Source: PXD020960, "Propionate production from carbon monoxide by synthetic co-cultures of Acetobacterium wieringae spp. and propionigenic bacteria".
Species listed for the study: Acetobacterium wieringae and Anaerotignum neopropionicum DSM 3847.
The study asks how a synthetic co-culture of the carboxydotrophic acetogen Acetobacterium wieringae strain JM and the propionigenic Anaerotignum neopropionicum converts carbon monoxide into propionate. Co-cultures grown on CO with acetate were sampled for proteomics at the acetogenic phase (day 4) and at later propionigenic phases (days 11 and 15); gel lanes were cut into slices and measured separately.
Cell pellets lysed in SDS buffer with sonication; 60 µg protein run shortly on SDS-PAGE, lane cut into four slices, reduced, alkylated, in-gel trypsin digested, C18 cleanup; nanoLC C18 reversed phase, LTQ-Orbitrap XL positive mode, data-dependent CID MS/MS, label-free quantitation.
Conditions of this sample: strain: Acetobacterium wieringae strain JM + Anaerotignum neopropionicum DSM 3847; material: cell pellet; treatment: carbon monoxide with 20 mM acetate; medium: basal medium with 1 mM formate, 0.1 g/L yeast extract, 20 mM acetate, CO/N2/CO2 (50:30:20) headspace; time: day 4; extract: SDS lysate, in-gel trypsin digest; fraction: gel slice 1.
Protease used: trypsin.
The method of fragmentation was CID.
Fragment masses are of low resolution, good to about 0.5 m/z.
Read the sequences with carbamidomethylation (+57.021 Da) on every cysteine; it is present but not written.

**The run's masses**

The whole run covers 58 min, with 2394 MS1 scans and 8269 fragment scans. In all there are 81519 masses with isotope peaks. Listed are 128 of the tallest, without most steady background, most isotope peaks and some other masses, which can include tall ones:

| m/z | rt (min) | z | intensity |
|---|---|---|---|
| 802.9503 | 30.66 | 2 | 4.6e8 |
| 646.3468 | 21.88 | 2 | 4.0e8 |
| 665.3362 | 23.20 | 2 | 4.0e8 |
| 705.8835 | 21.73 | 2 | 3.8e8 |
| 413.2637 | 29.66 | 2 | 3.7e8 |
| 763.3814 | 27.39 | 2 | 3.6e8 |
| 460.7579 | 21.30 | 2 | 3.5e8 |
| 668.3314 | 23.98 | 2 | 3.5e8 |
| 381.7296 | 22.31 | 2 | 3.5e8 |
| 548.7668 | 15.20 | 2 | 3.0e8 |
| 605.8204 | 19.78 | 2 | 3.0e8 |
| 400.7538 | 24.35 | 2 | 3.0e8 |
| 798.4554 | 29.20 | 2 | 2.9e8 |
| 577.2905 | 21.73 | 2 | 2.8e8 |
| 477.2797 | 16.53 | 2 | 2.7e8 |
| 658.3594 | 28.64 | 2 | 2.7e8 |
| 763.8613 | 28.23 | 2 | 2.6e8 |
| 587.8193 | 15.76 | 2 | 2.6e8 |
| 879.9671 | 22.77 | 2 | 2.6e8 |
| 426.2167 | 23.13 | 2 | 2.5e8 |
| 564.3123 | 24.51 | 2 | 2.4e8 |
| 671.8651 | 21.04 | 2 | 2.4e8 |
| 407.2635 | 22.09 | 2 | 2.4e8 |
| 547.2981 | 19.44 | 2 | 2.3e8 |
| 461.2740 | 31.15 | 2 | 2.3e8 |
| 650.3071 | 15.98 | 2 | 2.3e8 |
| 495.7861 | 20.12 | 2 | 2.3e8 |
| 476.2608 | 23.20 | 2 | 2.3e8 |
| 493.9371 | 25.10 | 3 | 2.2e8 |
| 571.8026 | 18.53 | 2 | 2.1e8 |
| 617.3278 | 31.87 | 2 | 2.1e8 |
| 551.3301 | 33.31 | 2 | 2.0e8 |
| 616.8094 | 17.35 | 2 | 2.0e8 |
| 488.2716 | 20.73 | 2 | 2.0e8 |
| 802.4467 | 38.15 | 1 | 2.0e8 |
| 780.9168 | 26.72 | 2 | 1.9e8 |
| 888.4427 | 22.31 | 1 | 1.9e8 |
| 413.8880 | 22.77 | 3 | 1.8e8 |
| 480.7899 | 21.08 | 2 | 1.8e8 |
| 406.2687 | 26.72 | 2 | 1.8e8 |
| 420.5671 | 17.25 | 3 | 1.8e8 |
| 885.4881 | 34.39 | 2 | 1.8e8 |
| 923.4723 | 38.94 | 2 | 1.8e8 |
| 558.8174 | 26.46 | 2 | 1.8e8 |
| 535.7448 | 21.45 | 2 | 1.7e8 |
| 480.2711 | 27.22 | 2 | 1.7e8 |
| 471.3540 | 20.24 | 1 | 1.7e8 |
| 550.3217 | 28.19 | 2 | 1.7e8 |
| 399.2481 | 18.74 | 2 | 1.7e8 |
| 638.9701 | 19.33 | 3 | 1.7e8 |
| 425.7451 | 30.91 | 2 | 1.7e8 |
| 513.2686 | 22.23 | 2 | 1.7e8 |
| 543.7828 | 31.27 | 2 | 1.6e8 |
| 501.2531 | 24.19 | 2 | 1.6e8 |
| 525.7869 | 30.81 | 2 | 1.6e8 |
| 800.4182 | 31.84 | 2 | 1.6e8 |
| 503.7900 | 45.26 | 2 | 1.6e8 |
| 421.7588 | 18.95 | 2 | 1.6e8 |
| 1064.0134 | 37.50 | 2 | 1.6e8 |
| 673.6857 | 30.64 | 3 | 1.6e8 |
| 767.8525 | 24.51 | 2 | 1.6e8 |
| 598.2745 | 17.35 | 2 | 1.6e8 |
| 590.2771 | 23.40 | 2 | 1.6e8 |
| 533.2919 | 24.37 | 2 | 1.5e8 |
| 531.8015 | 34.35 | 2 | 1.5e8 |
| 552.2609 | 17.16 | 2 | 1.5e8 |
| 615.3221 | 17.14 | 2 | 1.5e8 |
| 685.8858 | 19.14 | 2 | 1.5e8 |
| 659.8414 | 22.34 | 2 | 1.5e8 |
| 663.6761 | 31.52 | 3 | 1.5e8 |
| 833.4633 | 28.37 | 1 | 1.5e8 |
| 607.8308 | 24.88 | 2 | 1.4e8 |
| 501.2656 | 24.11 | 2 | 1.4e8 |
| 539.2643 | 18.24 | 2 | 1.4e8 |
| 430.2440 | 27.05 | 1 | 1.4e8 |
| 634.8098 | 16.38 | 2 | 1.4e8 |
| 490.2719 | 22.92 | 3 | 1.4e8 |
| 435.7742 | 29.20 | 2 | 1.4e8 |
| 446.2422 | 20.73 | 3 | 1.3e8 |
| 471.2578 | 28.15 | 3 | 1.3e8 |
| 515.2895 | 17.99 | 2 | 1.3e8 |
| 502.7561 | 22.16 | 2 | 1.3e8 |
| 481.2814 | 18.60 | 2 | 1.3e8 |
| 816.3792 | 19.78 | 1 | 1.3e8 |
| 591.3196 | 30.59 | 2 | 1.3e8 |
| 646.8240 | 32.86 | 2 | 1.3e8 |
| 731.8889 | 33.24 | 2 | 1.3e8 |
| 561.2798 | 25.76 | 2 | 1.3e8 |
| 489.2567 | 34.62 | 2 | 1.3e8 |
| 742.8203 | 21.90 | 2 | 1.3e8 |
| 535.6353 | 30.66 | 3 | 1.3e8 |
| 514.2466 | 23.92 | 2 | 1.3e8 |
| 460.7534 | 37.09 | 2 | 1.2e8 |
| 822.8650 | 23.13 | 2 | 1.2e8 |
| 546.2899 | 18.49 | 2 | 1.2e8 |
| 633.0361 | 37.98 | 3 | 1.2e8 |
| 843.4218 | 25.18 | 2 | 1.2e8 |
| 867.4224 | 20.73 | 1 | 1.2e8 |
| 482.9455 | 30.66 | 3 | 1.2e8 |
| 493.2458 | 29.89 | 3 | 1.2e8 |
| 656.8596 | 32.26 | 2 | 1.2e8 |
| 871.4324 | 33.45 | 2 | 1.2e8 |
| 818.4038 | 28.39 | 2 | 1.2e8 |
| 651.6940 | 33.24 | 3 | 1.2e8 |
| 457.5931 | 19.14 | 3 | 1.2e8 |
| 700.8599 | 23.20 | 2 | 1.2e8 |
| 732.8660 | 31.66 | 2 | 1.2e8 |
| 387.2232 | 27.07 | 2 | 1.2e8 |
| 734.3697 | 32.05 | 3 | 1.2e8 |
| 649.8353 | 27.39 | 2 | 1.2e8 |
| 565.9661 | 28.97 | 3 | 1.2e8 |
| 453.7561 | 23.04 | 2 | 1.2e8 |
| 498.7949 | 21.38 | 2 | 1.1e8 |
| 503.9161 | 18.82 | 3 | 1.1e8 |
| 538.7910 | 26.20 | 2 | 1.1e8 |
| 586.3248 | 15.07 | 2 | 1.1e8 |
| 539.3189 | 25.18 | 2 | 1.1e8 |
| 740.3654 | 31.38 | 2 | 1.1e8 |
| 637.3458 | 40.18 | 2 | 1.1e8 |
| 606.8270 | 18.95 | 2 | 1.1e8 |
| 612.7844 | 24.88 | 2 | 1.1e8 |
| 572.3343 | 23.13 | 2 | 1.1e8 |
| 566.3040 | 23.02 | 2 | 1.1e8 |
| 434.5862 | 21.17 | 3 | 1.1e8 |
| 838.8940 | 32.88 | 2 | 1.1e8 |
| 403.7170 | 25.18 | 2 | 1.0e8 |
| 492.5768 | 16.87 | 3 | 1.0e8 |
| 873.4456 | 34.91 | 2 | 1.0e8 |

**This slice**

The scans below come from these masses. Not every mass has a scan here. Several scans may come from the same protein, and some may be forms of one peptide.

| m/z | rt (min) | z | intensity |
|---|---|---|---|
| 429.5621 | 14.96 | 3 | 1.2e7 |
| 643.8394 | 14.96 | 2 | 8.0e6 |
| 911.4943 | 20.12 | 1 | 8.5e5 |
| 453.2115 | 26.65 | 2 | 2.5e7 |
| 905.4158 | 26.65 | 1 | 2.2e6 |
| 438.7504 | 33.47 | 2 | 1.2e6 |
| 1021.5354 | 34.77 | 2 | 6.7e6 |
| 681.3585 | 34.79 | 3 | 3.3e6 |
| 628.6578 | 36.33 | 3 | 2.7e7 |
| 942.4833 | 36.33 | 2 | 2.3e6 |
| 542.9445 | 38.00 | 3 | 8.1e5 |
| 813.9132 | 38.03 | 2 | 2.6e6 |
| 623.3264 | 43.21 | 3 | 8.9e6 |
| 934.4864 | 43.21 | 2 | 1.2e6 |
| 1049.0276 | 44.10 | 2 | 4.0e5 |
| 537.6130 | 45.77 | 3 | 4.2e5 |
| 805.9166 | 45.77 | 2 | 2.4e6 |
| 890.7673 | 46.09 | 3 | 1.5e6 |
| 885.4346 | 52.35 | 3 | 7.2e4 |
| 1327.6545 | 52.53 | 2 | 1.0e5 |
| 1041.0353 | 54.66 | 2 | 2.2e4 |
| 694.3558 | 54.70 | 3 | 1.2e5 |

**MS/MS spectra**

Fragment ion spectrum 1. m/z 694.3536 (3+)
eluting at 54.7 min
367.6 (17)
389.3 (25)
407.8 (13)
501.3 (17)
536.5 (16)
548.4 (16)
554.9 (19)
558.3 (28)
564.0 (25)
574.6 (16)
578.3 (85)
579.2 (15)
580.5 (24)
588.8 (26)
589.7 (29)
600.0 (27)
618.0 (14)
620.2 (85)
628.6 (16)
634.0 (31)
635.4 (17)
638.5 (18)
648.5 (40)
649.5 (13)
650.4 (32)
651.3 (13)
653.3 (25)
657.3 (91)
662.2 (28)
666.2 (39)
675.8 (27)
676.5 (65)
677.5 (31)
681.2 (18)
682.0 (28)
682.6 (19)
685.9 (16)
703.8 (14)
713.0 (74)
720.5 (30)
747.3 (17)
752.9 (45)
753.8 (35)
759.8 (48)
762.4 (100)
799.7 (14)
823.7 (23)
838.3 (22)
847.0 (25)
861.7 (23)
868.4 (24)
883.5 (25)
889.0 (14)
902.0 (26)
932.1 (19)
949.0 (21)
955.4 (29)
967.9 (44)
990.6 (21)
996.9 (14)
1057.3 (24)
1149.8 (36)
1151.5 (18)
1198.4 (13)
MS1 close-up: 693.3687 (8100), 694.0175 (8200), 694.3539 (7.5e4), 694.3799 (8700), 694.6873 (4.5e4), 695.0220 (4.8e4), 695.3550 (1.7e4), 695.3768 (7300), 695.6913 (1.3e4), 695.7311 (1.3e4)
Peak assignments:
mz,ion
389.3,y3 +LEK
720.5,y6 +MSI
564.0,y9 2+ +NEY
620.2,y10 2+ +I
713.0,y12 2+ +GQ
762.4,y13 2+ +V
558.3,b5
657.3,b6 +V
955.4,b9 +GQI
600.0,b11 2+ +NE
847.0,b15 2+
967.9,b17 2+ +LE
883.5,y7 or y15 2+
Interpretation: LSDEIVGQINEYMSILEK
Posterior probability: 90%
Protein: Pyruvate, phosphate dikinase (ppdK_1, A0A1F2PIZ1)

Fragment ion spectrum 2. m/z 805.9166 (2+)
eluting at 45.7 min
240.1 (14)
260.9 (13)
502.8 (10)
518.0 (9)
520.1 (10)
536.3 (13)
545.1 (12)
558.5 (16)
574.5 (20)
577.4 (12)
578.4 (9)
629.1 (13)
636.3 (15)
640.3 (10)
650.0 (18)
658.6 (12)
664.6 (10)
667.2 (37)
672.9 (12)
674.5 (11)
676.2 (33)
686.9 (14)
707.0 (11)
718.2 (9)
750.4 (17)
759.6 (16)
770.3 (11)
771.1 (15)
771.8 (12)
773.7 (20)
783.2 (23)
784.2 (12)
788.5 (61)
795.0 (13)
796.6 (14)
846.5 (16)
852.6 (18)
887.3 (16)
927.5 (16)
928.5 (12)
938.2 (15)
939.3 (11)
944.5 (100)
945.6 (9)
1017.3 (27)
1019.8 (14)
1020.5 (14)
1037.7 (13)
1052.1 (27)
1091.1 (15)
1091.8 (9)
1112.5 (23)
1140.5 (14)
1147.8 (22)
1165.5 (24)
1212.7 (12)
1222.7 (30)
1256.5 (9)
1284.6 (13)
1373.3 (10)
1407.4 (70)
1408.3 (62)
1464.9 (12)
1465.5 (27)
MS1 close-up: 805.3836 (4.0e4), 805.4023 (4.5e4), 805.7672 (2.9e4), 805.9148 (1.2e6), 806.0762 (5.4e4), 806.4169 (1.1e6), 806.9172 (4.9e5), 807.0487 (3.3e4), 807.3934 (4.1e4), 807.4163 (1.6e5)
Peak assignments:
mz,ion
574.5,y5
887.3,y8 +DVV
944.5,y9 +G
1091.8,y10 +F
1222.7,y11 +M
676.2,y12 2+ +Q
260.9,b2 +FI
520.1,b4 +QM
667.2,b5 +F
1165.5,b10
1407.4,b12 +EI
1464.9,b13 +G
927.5,y9-NH3
1020.5,b9-NH3
928.5,y9-NH3 iso1
945.6,y9 iso1
1408.3,b12 iso1
Interpretation: FIQMFGDVVQEIGK
Posterior probability: 95%
Protein: Pyruvate, phosphate dikinase (ppdK_1, A0A1F2PIZ1)

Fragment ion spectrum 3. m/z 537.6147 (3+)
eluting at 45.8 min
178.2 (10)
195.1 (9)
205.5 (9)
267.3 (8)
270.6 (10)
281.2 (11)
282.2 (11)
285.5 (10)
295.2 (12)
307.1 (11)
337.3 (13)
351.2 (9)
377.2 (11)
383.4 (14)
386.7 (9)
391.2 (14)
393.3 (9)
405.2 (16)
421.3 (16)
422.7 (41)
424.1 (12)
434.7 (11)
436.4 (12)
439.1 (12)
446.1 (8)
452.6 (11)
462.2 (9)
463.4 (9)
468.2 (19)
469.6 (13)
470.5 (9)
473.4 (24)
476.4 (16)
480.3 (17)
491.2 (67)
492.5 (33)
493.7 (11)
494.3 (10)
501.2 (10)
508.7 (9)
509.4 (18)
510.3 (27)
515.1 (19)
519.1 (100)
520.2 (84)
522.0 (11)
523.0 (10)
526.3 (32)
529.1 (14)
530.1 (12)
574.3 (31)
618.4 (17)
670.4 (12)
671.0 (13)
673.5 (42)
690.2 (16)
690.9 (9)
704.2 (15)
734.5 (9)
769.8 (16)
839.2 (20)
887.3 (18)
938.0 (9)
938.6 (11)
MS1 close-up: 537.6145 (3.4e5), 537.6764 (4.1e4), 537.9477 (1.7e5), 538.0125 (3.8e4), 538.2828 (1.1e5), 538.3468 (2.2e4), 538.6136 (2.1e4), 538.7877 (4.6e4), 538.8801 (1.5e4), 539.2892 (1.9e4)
Peak assignments:
mz,ion
446.1,y4
574.3,y5 +Q
673.5,y6 +V
386.7,y7 2+ +V
887.3,y8 +D
839.2,b7
469.6,b8 2+ +V
519.1,b9 2+ +V
Interpretation: FIQMFGDVVQEIGK
Posterior probability: 90%
Protein: Pyruvate, phosphate dikinase (ppdK_1, A0A1F2PIZ1)

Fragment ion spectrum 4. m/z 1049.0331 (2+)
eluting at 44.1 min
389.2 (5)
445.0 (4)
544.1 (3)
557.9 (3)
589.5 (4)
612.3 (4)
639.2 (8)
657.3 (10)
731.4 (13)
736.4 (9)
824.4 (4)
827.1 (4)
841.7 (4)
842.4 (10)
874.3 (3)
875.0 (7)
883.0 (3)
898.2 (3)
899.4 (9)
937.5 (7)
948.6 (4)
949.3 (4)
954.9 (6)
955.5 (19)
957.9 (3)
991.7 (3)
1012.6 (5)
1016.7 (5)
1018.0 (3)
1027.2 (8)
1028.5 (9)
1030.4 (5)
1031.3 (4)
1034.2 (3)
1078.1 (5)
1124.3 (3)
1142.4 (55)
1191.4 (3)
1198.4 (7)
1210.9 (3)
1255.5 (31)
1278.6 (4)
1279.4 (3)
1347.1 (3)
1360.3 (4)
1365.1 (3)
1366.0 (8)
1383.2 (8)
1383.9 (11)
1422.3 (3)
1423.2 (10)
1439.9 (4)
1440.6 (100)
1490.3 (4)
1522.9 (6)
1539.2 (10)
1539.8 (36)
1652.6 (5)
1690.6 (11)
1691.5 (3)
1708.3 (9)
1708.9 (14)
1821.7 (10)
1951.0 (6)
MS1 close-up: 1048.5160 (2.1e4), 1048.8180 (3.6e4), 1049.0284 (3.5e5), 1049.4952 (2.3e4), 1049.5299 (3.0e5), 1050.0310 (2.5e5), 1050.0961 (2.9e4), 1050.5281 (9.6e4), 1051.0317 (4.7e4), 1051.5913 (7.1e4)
Against scan 1, this peptide measures about 16.01 Da heavier. The peaks in common include scan 1's b6, b9 and y3. Shifted by that mass: scan 1's y6 to 736.4.
Peak assignments:
mz,ion
389.2,y3 +LEK
589.5,y5 +SI
736.4,y6 +M(ox)
899.4,y7 +Y
1028.5,y8 +E
1142.4,y9 +N
1255.5,y10 +I
1383.9,y11 +Q
1440.6,y12 +G
1539.8,y13 +V
1652.6,y14 +I
827.1,y14 2+
445.0,b4
657.3,b6 +IV
842.4,b8 +GQ
955.5,b9 +I
1198.4,b11 +NE
1708.9,b15
1821.7,b16 +L
1951.0,b17 +E
639.2,b6-H2O
824.4,b8-H2O
937.5,b9-H2O
1690.6,b15-H2O
1691.5,b15-H2O iso1
Interpretation: LSDEIVGQINEYM(ox)SILEK
Posterior probability: 90%
Protein: Pyruvate, phosphate dikinase (ppdK_1, A0A1F2PIZ1)

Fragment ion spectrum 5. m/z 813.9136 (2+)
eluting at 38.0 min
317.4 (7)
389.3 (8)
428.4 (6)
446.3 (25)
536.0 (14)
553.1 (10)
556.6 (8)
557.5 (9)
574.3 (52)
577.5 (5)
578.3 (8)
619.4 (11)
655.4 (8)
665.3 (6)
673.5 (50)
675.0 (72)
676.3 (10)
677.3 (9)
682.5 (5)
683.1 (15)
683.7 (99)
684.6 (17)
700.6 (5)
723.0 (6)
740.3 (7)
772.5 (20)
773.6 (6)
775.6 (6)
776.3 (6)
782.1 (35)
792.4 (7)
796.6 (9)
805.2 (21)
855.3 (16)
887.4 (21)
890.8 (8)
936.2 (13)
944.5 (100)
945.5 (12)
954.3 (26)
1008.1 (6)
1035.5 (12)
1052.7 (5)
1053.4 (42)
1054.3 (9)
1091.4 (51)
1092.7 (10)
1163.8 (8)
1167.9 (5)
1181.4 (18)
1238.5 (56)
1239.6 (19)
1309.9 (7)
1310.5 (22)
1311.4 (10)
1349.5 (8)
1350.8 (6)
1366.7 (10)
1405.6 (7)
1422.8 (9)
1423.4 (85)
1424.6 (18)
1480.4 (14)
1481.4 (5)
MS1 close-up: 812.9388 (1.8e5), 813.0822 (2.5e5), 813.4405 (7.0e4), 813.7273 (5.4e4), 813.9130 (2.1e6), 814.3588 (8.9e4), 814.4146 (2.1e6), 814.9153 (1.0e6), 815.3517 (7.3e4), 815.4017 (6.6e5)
Compared with scan 3, this peptide measures about 15.99 Da heavier. Shared peaks include scan 3's y4, y5, y6 and y8. Moved by the same mass: scan 3's b7 to 855.3.
Peak assignments:
mz,ion
446.3,y4
574.3,y5 +Q
673.5,y6 +V
772.5,y7 +V
887.4,y8 +D
944.5,y9 +G
1091.4,y10 +F
1238.5,y11 +M(ox)
1366.7,y12 +Q
683.7,y12 2+
389.3,b3 +FIQ
536.0,b4 +M(ox)
683.1,b5 +F
740.3,b6 +G
855.3,b7 +D
954.3,b8 +V
1053.4,b9 +V
1181.4,b10 +Q
1310.5,b11 +E
1423.4,b12 +I
1480.4,b13 +G
1349.5,y12-NH3
675.0,y12-H2O 2+
665.3,b5-H2O
1035.5,b9-H2O
1405.6,b12-H2O
655.4,y6-H2O or a5
773.6,y7 iso1
945.5,y9 iso1
1054.3,b9 iso1
1239.6,y11 iso1
1311.4,b11 iso1
1424.6,b12 iso1
1481.4,b13 iso1
Interpretation: FIQM(ox)FGDVVQEIGK
Posterior probability: 99%
Protein: Pyruvate, phosphate dikinase (ppdK_1, A0A1F2PIZ1)

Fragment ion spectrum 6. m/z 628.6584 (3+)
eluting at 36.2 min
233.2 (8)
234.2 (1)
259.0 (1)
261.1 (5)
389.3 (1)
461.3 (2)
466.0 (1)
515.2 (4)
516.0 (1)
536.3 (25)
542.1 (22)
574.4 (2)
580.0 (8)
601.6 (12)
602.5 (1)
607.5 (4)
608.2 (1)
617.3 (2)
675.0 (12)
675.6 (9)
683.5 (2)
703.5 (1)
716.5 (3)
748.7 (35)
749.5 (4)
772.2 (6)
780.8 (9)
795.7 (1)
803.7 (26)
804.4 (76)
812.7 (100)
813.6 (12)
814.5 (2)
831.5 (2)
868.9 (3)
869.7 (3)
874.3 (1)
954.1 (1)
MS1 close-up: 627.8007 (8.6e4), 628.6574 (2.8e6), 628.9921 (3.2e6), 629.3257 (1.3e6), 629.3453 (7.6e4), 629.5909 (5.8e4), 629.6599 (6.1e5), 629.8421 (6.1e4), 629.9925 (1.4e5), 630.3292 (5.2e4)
Peak assignments:
mz,ion
515.2,y9 2+
601.6,y11 2+ +GD
675.0,y12 2+ +F
748.7,y13 2+ +M(ox)
812.7,y14 2+ +Q
542.1,y14 3+
868.9,y15 2+ +I
580.0,y15 3+
261.1,b2 +FI
536.3,b4 +QM(ox)
803.7,y14-H2O 2+
233.2,a2
Interpretation: FIQM(ox)FGDVVQEIGKEK
Posterior probability: 99%
Protein: Pyruvate, phosphate dikinase (ppdK_1, A0A1F2PIZ1)

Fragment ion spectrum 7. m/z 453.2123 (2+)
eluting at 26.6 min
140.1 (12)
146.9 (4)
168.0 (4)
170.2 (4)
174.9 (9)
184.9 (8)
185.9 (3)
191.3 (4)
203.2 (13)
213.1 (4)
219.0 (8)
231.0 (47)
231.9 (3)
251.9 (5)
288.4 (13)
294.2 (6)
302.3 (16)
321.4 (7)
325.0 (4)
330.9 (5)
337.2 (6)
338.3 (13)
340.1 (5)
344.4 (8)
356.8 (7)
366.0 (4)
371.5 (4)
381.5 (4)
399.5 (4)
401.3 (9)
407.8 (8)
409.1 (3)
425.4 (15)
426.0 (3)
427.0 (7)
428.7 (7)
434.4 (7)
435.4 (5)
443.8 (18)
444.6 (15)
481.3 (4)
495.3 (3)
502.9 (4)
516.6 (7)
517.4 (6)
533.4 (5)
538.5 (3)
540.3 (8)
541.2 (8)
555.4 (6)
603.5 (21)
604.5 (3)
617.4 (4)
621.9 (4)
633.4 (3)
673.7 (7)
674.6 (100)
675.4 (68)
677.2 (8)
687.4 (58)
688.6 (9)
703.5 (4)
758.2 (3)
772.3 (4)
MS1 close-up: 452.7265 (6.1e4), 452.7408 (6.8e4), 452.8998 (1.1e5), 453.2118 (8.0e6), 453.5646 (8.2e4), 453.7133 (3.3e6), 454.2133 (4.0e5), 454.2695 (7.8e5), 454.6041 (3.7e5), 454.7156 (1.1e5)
Peak assignments:
mz,ion
425.4,y3 +SYR
540.3,y4 +D
687.4,y5 +F
344.4,y5 2+
219.0,b2 +FA
481.3,b4 +FD
191.3,a2
338.3,y2 or a3
688.6,y5 iso1
Interpretation: FAFDSYR
Posterior probability: 99%
Protein: Pyruvate, phosphate dikinase (ppdK_1, A0A1F2PIZ1)

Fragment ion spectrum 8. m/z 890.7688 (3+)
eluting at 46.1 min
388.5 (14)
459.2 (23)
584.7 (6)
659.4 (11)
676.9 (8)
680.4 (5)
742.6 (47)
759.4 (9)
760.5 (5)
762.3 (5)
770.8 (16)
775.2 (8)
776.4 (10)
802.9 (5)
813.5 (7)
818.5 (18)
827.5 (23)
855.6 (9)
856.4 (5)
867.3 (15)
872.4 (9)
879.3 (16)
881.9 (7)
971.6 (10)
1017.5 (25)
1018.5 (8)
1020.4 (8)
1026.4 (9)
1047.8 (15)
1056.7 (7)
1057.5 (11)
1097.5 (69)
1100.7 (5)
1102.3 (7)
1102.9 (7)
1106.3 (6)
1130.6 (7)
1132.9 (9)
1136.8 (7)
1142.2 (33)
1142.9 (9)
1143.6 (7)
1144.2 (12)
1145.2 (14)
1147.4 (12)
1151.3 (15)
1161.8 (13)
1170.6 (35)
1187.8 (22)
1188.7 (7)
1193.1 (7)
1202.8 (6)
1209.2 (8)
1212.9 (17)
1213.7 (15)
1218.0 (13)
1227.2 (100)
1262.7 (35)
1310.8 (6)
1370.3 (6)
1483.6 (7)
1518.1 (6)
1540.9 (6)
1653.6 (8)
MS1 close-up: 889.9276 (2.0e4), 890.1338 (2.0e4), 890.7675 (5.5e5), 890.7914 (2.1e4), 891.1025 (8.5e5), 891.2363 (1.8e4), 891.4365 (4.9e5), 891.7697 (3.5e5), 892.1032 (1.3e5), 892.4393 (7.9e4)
Peak assignments:
mz,ion
388.5,y4
459.2,y5 +A
659.4,y7 +TV
1017.5,y10 +NDE
1130.6,y11 +L
1187.8,y12 +G
1145.2,y22 2+
1143.6,b10
1483.6,b13 +LNL
742.6,b13 2+
1540.9,b14 +G
770.8,b14 2+
1653.6,b15 +L
827.5,b15 2+
1142.2,b21 2+
1170.6,b22 2+ +G
1227.2,b23 2+ +I
676.9,b12-H2O 2+
818.5,b15-H2O 2+
1097.5,b20-H2O 2+
1161.8,b22-H2O 2+
1018.5,y10 iso1
1188.7,y12 iso1
Interpretation: FSM(ox)PGMM(ox)DTILNLGLNDETVAGIAK
Posterior probability: 40%
Not ruled out: FSM(ox)PGM(ox)MDTILNLGLNDETVAGIAK - 35%; FSMPGM(ox)M(ox)DTILNLGLNDETVAGIAK - 15%
Protein: Pyruvate, phosphate dikinase (ppdK_1, A0A1F2PIZ1)

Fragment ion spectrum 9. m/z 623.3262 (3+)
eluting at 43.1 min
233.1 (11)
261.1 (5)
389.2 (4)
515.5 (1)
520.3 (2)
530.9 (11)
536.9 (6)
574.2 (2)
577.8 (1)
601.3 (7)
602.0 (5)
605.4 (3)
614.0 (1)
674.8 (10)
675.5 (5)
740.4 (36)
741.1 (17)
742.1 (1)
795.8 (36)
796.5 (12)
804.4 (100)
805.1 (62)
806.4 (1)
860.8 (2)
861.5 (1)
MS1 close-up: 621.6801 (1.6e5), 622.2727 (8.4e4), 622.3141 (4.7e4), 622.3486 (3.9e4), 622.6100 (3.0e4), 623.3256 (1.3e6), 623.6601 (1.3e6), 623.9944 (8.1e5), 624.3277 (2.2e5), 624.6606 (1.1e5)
Compared with scan 6, the neutral mass is about 16.00 Da lighter. Recurring here: scan 6's b2, y11 2+ and y12 2+. Moved by the same mass, divided by the ion's charge: that scan's y13 2+ to 740.4, y14 2+ to 804.4, y14 3+ to 536.9.
Peak assignments:
mz,ion
601.3,y11 2+
674.8,y12 2+ +F
740.4,y13 2+ +M
804.4,y14 2+ +Q
536.9,y14 3+
261.1,b2 +FI
389.2,b3 +Q
233.1,a2
Interpretation: FIQMFGDVVQEIGKEK
Posterior probability: 99%
Protein: Pyruvate, phosphate dikinase (ppdK_1, A0A1F2PIZ1)

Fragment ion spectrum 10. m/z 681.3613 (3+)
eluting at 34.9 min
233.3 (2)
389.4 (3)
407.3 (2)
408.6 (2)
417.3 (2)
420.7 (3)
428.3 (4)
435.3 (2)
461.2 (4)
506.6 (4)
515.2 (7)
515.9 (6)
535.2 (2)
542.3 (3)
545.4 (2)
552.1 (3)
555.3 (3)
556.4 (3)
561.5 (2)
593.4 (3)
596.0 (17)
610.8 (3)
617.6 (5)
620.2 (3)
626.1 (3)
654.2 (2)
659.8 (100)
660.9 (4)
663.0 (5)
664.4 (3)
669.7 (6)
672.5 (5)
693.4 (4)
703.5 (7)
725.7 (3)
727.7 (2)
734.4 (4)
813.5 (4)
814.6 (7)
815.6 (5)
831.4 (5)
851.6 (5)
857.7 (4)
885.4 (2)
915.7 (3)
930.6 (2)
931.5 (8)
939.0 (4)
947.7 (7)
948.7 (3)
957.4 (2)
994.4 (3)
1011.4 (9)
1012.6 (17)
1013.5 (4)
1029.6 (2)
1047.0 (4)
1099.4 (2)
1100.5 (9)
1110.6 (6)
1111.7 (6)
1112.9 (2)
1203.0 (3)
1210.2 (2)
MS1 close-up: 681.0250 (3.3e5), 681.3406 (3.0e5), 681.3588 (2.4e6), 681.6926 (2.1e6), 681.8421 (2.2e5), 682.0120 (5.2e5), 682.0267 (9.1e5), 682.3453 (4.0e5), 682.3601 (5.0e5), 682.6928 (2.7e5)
Peak assignments:
mz,ion
461.2,y4
703.5,y6 +EI
831.4,y7 +Q
930.6,y8 +V
1029.6,y9 +V
515.2,y9 2+
417.3,b3 +RFI
545.4,b4 +Q
1011.4,b8
1110.6,b9 +V
1012.6,y9-NH3
1013.5,y9-NH3 iso1
Interpretation: RFIQM(ox)FGDVVQEIGKEK with an M+2 precursor
Posterior probability: 90%
Not ruled out: RFIQ(deam)M(ox)FGDVVQEIGKEK with an M+1 precursor - 5%
Protein: Pyruvate, phosphate dikinase (ppdK_1, A0A1F2PIZ1)

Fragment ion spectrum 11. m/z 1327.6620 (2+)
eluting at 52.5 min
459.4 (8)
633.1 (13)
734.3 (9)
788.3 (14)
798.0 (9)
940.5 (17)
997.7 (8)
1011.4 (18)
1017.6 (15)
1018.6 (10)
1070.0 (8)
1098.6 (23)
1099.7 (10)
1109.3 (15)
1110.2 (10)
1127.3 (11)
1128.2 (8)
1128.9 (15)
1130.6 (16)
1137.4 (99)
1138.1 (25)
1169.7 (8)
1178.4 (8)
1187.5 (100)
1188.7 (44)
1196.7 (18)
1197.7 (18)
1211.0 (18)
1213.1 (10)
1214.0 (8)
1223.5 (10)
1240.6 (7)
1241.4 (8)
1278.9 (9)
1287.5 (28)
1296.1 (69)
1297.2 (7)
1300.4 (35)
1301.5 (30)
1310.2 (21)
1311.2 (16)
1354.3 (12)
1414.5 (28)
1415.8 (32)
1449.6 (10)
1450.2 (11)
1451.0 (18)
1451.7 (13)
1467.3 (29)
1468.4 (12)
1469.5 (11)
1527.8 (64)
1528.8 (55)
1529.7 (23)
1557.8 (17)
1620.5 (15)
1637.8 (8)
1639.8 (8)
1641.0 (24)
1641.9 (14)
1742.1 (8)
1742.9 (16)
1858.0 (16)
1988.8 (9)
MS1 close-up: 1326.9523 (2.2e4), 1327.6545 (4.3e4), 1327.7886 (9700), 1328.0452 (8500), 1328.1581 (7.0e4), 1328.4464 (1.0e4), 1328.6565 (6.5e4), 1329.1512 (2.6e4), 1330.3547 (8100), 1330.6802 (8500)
Peak assignments:
mz,ion
459.4,y5
788.3,y8 +ETV
1017.6,y10 +ND
1130.6,y11 +L
1187.5,y12 +G
1300.4,y13 +L
1414.5,y14 +N
1527.8,y15 +L
1641.0,y16 +I
1137.4,y22 2+
798.0,b7
1127.3,b10 +DTI
1240.6,b11 +L
1354.3,b12 +N
1467.3,b13 +L
1637.8,b15 +GL
1109.3,b10-H2O
1449.6,b13-H2O
1620.5,b15-NH3
1018.6,y10 iso1
1110.2,b10-H2O iso1
1128.2,b10 iso1
1188.7,y12 iso1
1301.5,y13 iso1
1468.4,b13 iso1
1528.8,y15 iso1
1641.9,y16 iso1
Interpretation: FSM(ox)PGMMDTILNLGLNDETVAGIAK
Posterior probability: 60%
Not ruled out: FSMPGMM(ox)DTILNLGLNDETVAGIAK - 15%; FSMPGM(ox)MDTILNLGLNDETVAGIAK - 10%
Protein: Pyruvate, phosphate dikinase (ppdK_1, A0A1F2PIZ1)

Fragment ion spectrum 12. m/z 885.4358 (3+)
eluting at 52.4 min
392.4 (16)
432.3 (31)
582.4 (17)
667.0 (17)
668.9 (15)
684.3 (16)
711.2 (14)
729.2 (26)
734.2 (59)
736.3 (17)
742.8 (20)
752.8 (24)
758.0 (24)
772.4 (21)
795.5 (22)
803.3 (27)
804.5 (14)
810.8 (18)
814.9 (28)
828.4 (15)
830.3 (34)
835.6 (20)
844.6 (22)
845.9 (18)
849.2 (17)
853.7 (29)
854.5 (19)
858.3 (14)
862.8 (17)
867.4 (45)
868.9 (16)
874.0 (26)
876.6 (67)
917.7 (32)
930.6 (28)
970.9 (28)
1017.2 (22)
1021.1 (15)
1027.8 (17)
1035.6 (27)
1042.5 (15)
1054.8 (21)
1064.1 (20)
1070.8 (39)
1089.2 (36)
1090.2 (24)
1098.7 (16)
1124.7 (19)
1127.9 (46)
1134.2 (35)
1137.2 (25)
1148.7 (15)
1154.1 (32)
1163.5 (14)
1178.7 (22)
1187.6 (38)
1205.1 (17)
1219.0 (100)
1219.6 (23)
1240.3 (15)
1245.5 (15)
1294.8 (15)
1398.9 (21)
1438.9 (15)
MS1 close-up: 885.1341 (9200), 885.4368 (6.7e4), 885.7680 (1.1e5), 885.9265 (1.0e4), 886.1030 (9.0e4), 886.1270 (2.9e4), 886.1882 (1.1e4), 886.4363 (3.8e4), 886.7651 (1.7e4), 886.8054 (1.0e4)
Peak assignments:
mz,ion
1187.6,y12
1137.2,y22 2+
734.2,b13 2+
876.6,b16 2+ +GLN
1098.7,b20 2+
1134.2,b21 2+ +A
1219.0,b23 2+ +GI
668.9,b12-H2O 2+
867.4,b16-H2O 2+
Interpretation: FSM(ox)PGMMDTILNLGLNDETVAGIAK
Posterior probability: 45%
Not ruled out: FSMPGM(ox)MDTILNLGLNDETVAGIAK - 25%; FSMPGMM(ox)DTILNLGLNDETVAGIAK - 20%
Protein: Pyruvate, phosphate dikinase (ppdK_1, A0A1F2PIZ1)

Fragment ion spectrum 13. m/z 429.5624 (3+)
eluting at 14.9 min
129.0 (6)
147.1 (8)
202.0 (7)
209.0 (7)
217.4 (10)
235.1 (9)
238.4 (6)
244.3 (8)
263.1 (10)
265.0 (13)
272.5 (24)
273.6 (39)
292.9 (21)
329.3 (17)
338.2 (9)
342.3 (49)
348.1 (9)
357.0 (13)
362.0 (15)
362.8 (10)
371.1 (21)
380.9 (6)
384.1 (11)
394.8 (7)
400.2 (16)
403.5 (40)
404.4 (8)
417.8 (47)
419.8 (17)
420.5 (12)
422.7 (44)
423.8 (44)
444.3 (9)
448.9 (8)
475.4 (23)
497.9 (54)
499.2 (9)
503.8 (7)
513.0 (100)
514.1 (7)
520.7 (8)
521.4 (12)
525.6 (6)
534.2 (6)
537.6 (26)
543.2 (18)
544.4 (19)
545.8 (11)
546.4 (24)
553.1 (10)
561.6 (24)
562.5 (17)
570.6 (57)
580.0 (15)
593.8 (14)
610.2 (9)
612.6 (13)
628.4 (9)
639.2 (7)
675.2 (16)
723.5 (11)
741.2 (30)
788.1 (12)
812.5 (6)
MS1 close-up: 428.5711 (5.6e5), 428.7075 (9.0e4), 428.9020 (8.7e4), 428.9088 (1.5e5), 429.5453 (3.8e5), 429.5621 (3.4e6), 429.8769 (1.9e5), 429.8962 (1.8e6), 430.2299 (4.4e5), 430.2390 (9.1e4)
Peak assignments:
mz,ion
147.1,y1 +K
475.4,y4 +AKE
238.4,y4 2+
546.4,y5 +A
273.6,y5 2+
675.2,y6 +E
394.8,y7 2+ +L
444.3,y8 2+ +V
513.0,y9 2+ +H
342.3,y9 3+
570.6,y10 2+ +D
263.1,b2 +FD
400.2,b3 +H
499.2,b4 +V
741.2,b6 +LE
371.1,b6 2+
812.5,b7 +A
503.8,y9-H2O 2+
235.1,a2
338.2,y6 2+ or b9 3+
Interpretation: FDHVLEAAKEK
Posterior probability: 99%
Protein: Pyruvate, phosphate dikinase (ppdK_1, A0A1F2PIZ1)

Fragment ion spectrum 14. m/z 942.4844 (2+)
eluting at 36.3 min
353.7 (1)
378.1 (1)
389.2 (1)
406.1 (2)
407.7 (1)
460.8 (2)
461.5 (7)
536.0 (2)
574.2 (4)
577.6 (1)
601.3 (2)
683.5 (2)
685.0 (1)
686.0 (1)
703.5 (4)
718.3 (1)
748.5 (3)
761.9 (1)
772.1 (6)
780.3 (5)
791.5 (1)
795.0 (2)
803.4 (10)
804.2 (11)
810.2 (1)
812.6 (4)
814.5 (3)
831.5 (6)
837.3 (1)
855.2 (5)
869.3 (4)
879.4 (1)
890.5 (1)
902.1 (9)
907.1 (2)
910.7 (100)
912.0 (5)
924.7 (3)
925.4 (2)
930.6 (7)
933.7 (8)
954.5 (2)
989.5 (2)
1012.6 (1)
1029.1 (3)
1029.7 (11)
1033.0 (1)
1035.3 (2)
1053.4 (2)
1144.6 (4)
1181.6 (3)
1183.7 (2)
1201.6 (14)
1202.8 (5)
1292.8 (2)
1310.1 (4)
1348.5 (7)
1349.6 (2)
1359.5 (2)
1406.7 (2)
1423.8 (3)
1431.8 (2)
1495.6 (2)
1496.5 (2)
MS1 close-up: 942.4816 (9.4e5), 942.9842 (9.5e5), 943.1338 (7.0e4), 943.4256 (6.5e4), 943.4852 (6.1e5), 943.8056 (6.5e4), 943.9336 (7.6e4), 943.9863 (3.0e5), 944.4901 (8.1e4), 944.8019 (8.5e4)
Relative to scan 5, the neutral mass is about 257.14 Da heavier. Recurring here: scan 5's b7, b8, b9, b10 and b12. Moved by the same mass: that scan's y4 to 703.5 (y6 here), y5 to 831.5 (y7 here), y6 to 930.6 (y8 here), y7 to 1029.7 (y9 here), y8 to 1144.6 (y10 here).
Peak assignments:
mz,ion
461.5,y4
574.2,y5 +I
703.5,y6 +E
831.5,y7 +Q
930.6,y8 +V
1029.7,y9 +V
1144.6,y10 +D
1201.6,y11 +G
748.5,y13 2+ +M(ox)F
812.6,y14 2+ +Q
855.2,b7
954.5,b8 +V
1053.4,b9 +V
1181.6,b10 +Q
1423.8,b12 +EI
814.5,y7-NH3
803.4,y14-H2O 2+
933.7,parent-H2O 2+
1202.8,y11 iso1
Interpretation: FIQM(ox)FGDVVQEIGKEK
Posterior probability: 99%
Protein: Pyruvate, phosphate dikinase (ppdK_1, A0A1F2PIZ1)

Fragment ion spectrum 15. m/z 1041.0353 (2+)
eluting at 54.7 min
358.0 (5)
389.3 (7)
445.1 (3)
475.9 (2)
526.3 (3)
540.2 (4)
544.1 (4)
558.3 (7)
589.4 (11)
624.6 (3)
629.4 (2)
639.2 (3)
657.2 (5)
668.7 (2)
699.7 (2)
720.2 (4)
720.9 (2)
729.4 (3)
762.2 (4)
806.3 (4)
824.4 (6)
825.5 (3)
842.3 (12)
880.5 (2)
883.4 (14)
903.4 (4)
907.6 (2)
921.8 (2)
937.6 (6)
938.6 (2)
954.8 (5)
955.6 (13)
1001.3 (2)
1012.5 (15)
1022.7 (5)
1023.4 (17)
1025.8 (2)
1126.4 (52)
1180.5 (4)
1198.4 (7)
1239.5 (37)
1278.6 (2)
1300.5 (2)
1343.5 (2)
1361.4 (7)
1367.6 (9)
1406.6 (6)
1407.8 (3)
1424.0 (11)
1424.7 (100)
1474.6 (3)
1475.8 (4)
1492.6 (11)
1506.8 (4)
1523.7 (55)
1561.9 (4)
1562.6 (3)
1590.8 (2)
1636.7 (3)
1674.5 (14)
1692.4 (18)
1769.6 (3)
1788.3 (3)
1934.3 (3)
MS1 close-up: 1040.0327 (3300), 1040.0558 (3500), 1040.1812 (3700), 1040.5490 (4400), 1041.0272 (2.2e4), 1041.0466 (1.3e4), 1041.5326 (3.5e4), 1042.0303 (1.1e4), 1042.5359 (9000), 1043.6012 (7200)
Same neutral mass as scan 1, in a different charge state and at about the same time. Shared peaks include scan 1's b5, b6, b9, y3, y6 and y13 2+.
Peak assignments:
mz,ion
389.3,y3 +LEK
589.4,y5 +SI
720.2,y6 +M
883.4,y7 +Y
1012.5,y8 +E
1126.4,y9 +N
1239.5,y10 +I
1367.6,y11 +Q
1424.7,y12 +G
1523.7,y13 +V
762.2,y13 2+
1636.7,y14 +I
445.1,b4
558.3,b5 +I
657.2,b6 +V
842.3,b8 +GQ
955.6,b9 +I
1198.4,b11 +NE
1361.4,b12 +Y
1492.6,b13 +M
1692.4,b15 +SI
1406.6,y12-H2O
1506.8,y13-NH3
540.2,b5-H2O
639.2,b6-H2O
824.4,b8-H2O
1180.5,b11-H2O
1343.5,b12-H2O
1474.6,b13-H2O
1475.8,b13-NH3
1562.6,b14-NH3
1674.5,b15-H2O
629.4,a6
Interpretation: LSDEIVGQINEYMSILEK
Posterior probability: 99%
Protein: Pyruvate, phosphate dikinase (ppdK_1, A0A1F2PIZ1)

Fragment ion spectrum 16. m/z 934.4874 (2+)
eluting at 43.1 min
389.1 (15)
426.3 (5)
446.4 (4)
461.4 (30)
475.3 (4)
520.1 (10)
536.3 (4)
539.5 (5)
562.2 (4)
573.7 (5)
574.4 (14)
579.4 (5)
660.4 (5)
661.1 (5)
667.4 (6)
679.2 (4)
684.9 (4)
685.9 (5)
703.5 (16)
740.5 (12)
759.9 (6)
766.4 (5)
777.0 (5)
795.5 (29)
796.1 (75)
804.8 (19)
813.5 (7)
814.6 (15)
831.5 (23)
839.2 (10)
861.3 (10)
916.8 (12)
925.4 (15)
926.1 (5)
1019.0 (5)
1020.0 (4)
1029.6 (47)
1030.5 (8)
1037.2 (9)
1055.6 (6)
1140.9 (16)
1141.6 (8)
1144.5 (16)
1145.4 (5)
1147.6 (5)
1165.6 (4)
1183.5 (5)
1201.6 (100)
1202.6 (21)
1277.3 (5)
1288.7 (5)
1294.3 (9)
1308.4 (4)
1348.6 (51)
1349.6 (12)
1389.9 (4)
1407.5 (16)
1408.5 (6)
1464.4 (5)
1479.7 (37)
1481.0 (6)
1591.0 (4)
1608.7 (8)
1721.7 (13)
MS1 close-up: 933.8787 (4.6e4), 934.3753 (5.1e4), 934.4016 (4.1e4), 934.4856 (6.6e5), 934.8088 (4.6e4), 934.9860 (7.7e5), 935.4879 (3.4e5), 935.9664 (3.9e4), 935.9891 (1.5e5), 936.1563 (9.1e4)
The same neutral mass as scan 9, in a different charge state and at about the same time. Shared peaks include scan 9's b3, y13 2+ and y14 2+.
Peak assignments:
mz,ion
461.4,y4
574.4,y5 +I
703.5,y6 +E
831.5,y7 +Q
1029.6,y9 +VV
1144.5,y10 +D
1201.6,y11 +G
1348.6,y12 +F
1479.7,y13 +M
740.5,y13 2+
804.8,y14 2+ +Q
389.1,b3 +FIQ
520.1,b4 +M
667.4,b5 +F
839.2,b7 +GD
1165.6,b10 +VVQ
1294.3,b11 +E
1407.5,b12 +I
1721.7,b15 +GKE
813.5,y7-H2O
1183.5,y11-H2O
795.5,y14-H2O 2+
1147.6,b10-H2O
861.3,y15 2+ or b15 2+
925.4,parent-H2O 2+
1030.5,y9 iso1
1145.4,y10 iso1
1202.6,y11 iso1
1349.6,y12 iso1
1408.5,b12 iso1
Interpretation: FIQMFGDVVQEIGKEK
Posterior probability: 99%
Protein: Pyruvate, phosphate dikinase (ppdK_1, A0A1F2PIZ1)

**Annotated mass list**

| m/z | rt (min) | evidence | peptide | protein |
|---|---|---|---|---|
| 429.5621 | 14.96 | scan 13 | FDHVLEAAKEK | Pyruvate, phosphate dikinase (A0A1F2PIZ1) |
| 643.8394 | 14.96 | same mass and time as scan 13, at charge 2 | FDHVLEAAKEK | Pyruvate, phosphate dikinase (A0A1F2PIZ1) |
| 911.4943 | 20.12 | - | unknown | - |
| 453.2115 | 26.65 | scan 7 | FAFDSYR | Pyruvate, phosphate dikinase (A0A1F2PIZ1) |
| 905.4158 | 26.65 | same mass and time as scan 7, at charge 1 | FAFDSYR | Pyruvate, phosphate dikinase (A0A1F2PIZ1) |
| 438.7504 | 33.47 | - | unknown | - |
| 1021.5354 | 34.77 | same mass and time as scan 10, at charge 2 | RFIQM(ox)FGDVVQEIGKEK with an M+2 precursor | Pyruvate, phosphate dikinase (A0A1F2PIZ1) |
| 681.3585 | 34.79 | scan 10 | RFIQM(ox)FGDVVQEIGKEK with an M+2 precursor | Pyruvate, phosphate dikinase (A0A1F2PIZ1) |
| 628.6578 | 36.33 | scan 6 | FIQM(ox)FGDVVQEIGKEK | Pyruvate, phosphate dikinase (A0A1F2PIZ1) |
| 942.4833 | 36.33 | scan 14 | FIQM(ox)FGDVVQEIGKEK | Pyruvate, phosphate dikinase (A0A1F2PIZ1) |
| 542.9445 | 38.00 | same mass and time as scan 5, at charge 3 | FIQM(ox)FGDVVQEIGK | Pyruvate, phosphate dikinase (A0A1F2PIZ1) |
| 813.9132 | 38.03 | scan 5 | FIQM(ox)FGDVVQEIGK | Pyruvate, phosphate dikinase (A0A1F2PIZ1) |
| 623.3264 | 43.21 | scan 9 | FIQMFGDVVQEIGKEK | Pyruvate, phosphate dikinase (A0A1F2PIZ1) |
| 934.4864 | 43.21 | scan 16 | FIQMFGDVVQEIGKEK | Pyruvate, phosphate dikinase (A0A1F2PIZ1) |
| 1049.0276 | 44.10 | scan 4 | LSDEIVGQINEYM(ox)SILEK | Pyruvate, phosphate dikinase (A0A1F2PIZ1) |
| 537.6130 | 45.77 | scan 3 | FIQMFGDVVQEIGK | Pyruvate, phosphate dikinase (A0A1F2PIZ1) |
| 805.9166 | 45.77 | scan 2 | FIQMFGDVVQEIGK | Pyruvate, phosphate dikinase (A0A1F2PIZ1) |
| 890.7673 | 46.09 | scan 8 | FSM(ox)PGMM(ox)DTILNLGLNDETVAGIAK (site uncertain) | Pyruvate, phosphate dikinase (A0A1F2PIZ1) |
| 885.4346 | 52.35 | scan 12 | FSM(ox)PGMMDTILNLGLNDETVAGIAK (site uncertain) | Pyruvate, phosphate dikinase (A0A1F2PIZ1) |
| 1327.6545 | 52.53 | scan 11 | FSM(ox)PGMMDTILNLGLNDETVAGIAK (site uncertain) | Pyruvate, phosphate dikinase (A0A1F2PIZ1) |
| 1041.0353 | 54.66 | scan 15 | LSDEIVGQINEYMSILEK | Pyruvate, phosphate dikinase (A0A1F2PIZ1) |
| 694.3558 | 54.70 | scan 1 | LSDEIVGQINEYMSILEK | Pyruvate, phosphate dikinase (A0A1F2PIZ1) |

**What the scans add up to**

- Scans 1, 2, 3, 4, 5, 6, 7, 8, 9, 10, 11, 12, 13, 14, 15 and 16: 7 peptides of Pyruvate, phosphate dikinase (ppdK_1, A0A1F2PIZ1). These scans cover residues 58-75, 98-122 and 129-163 of its 881 residues.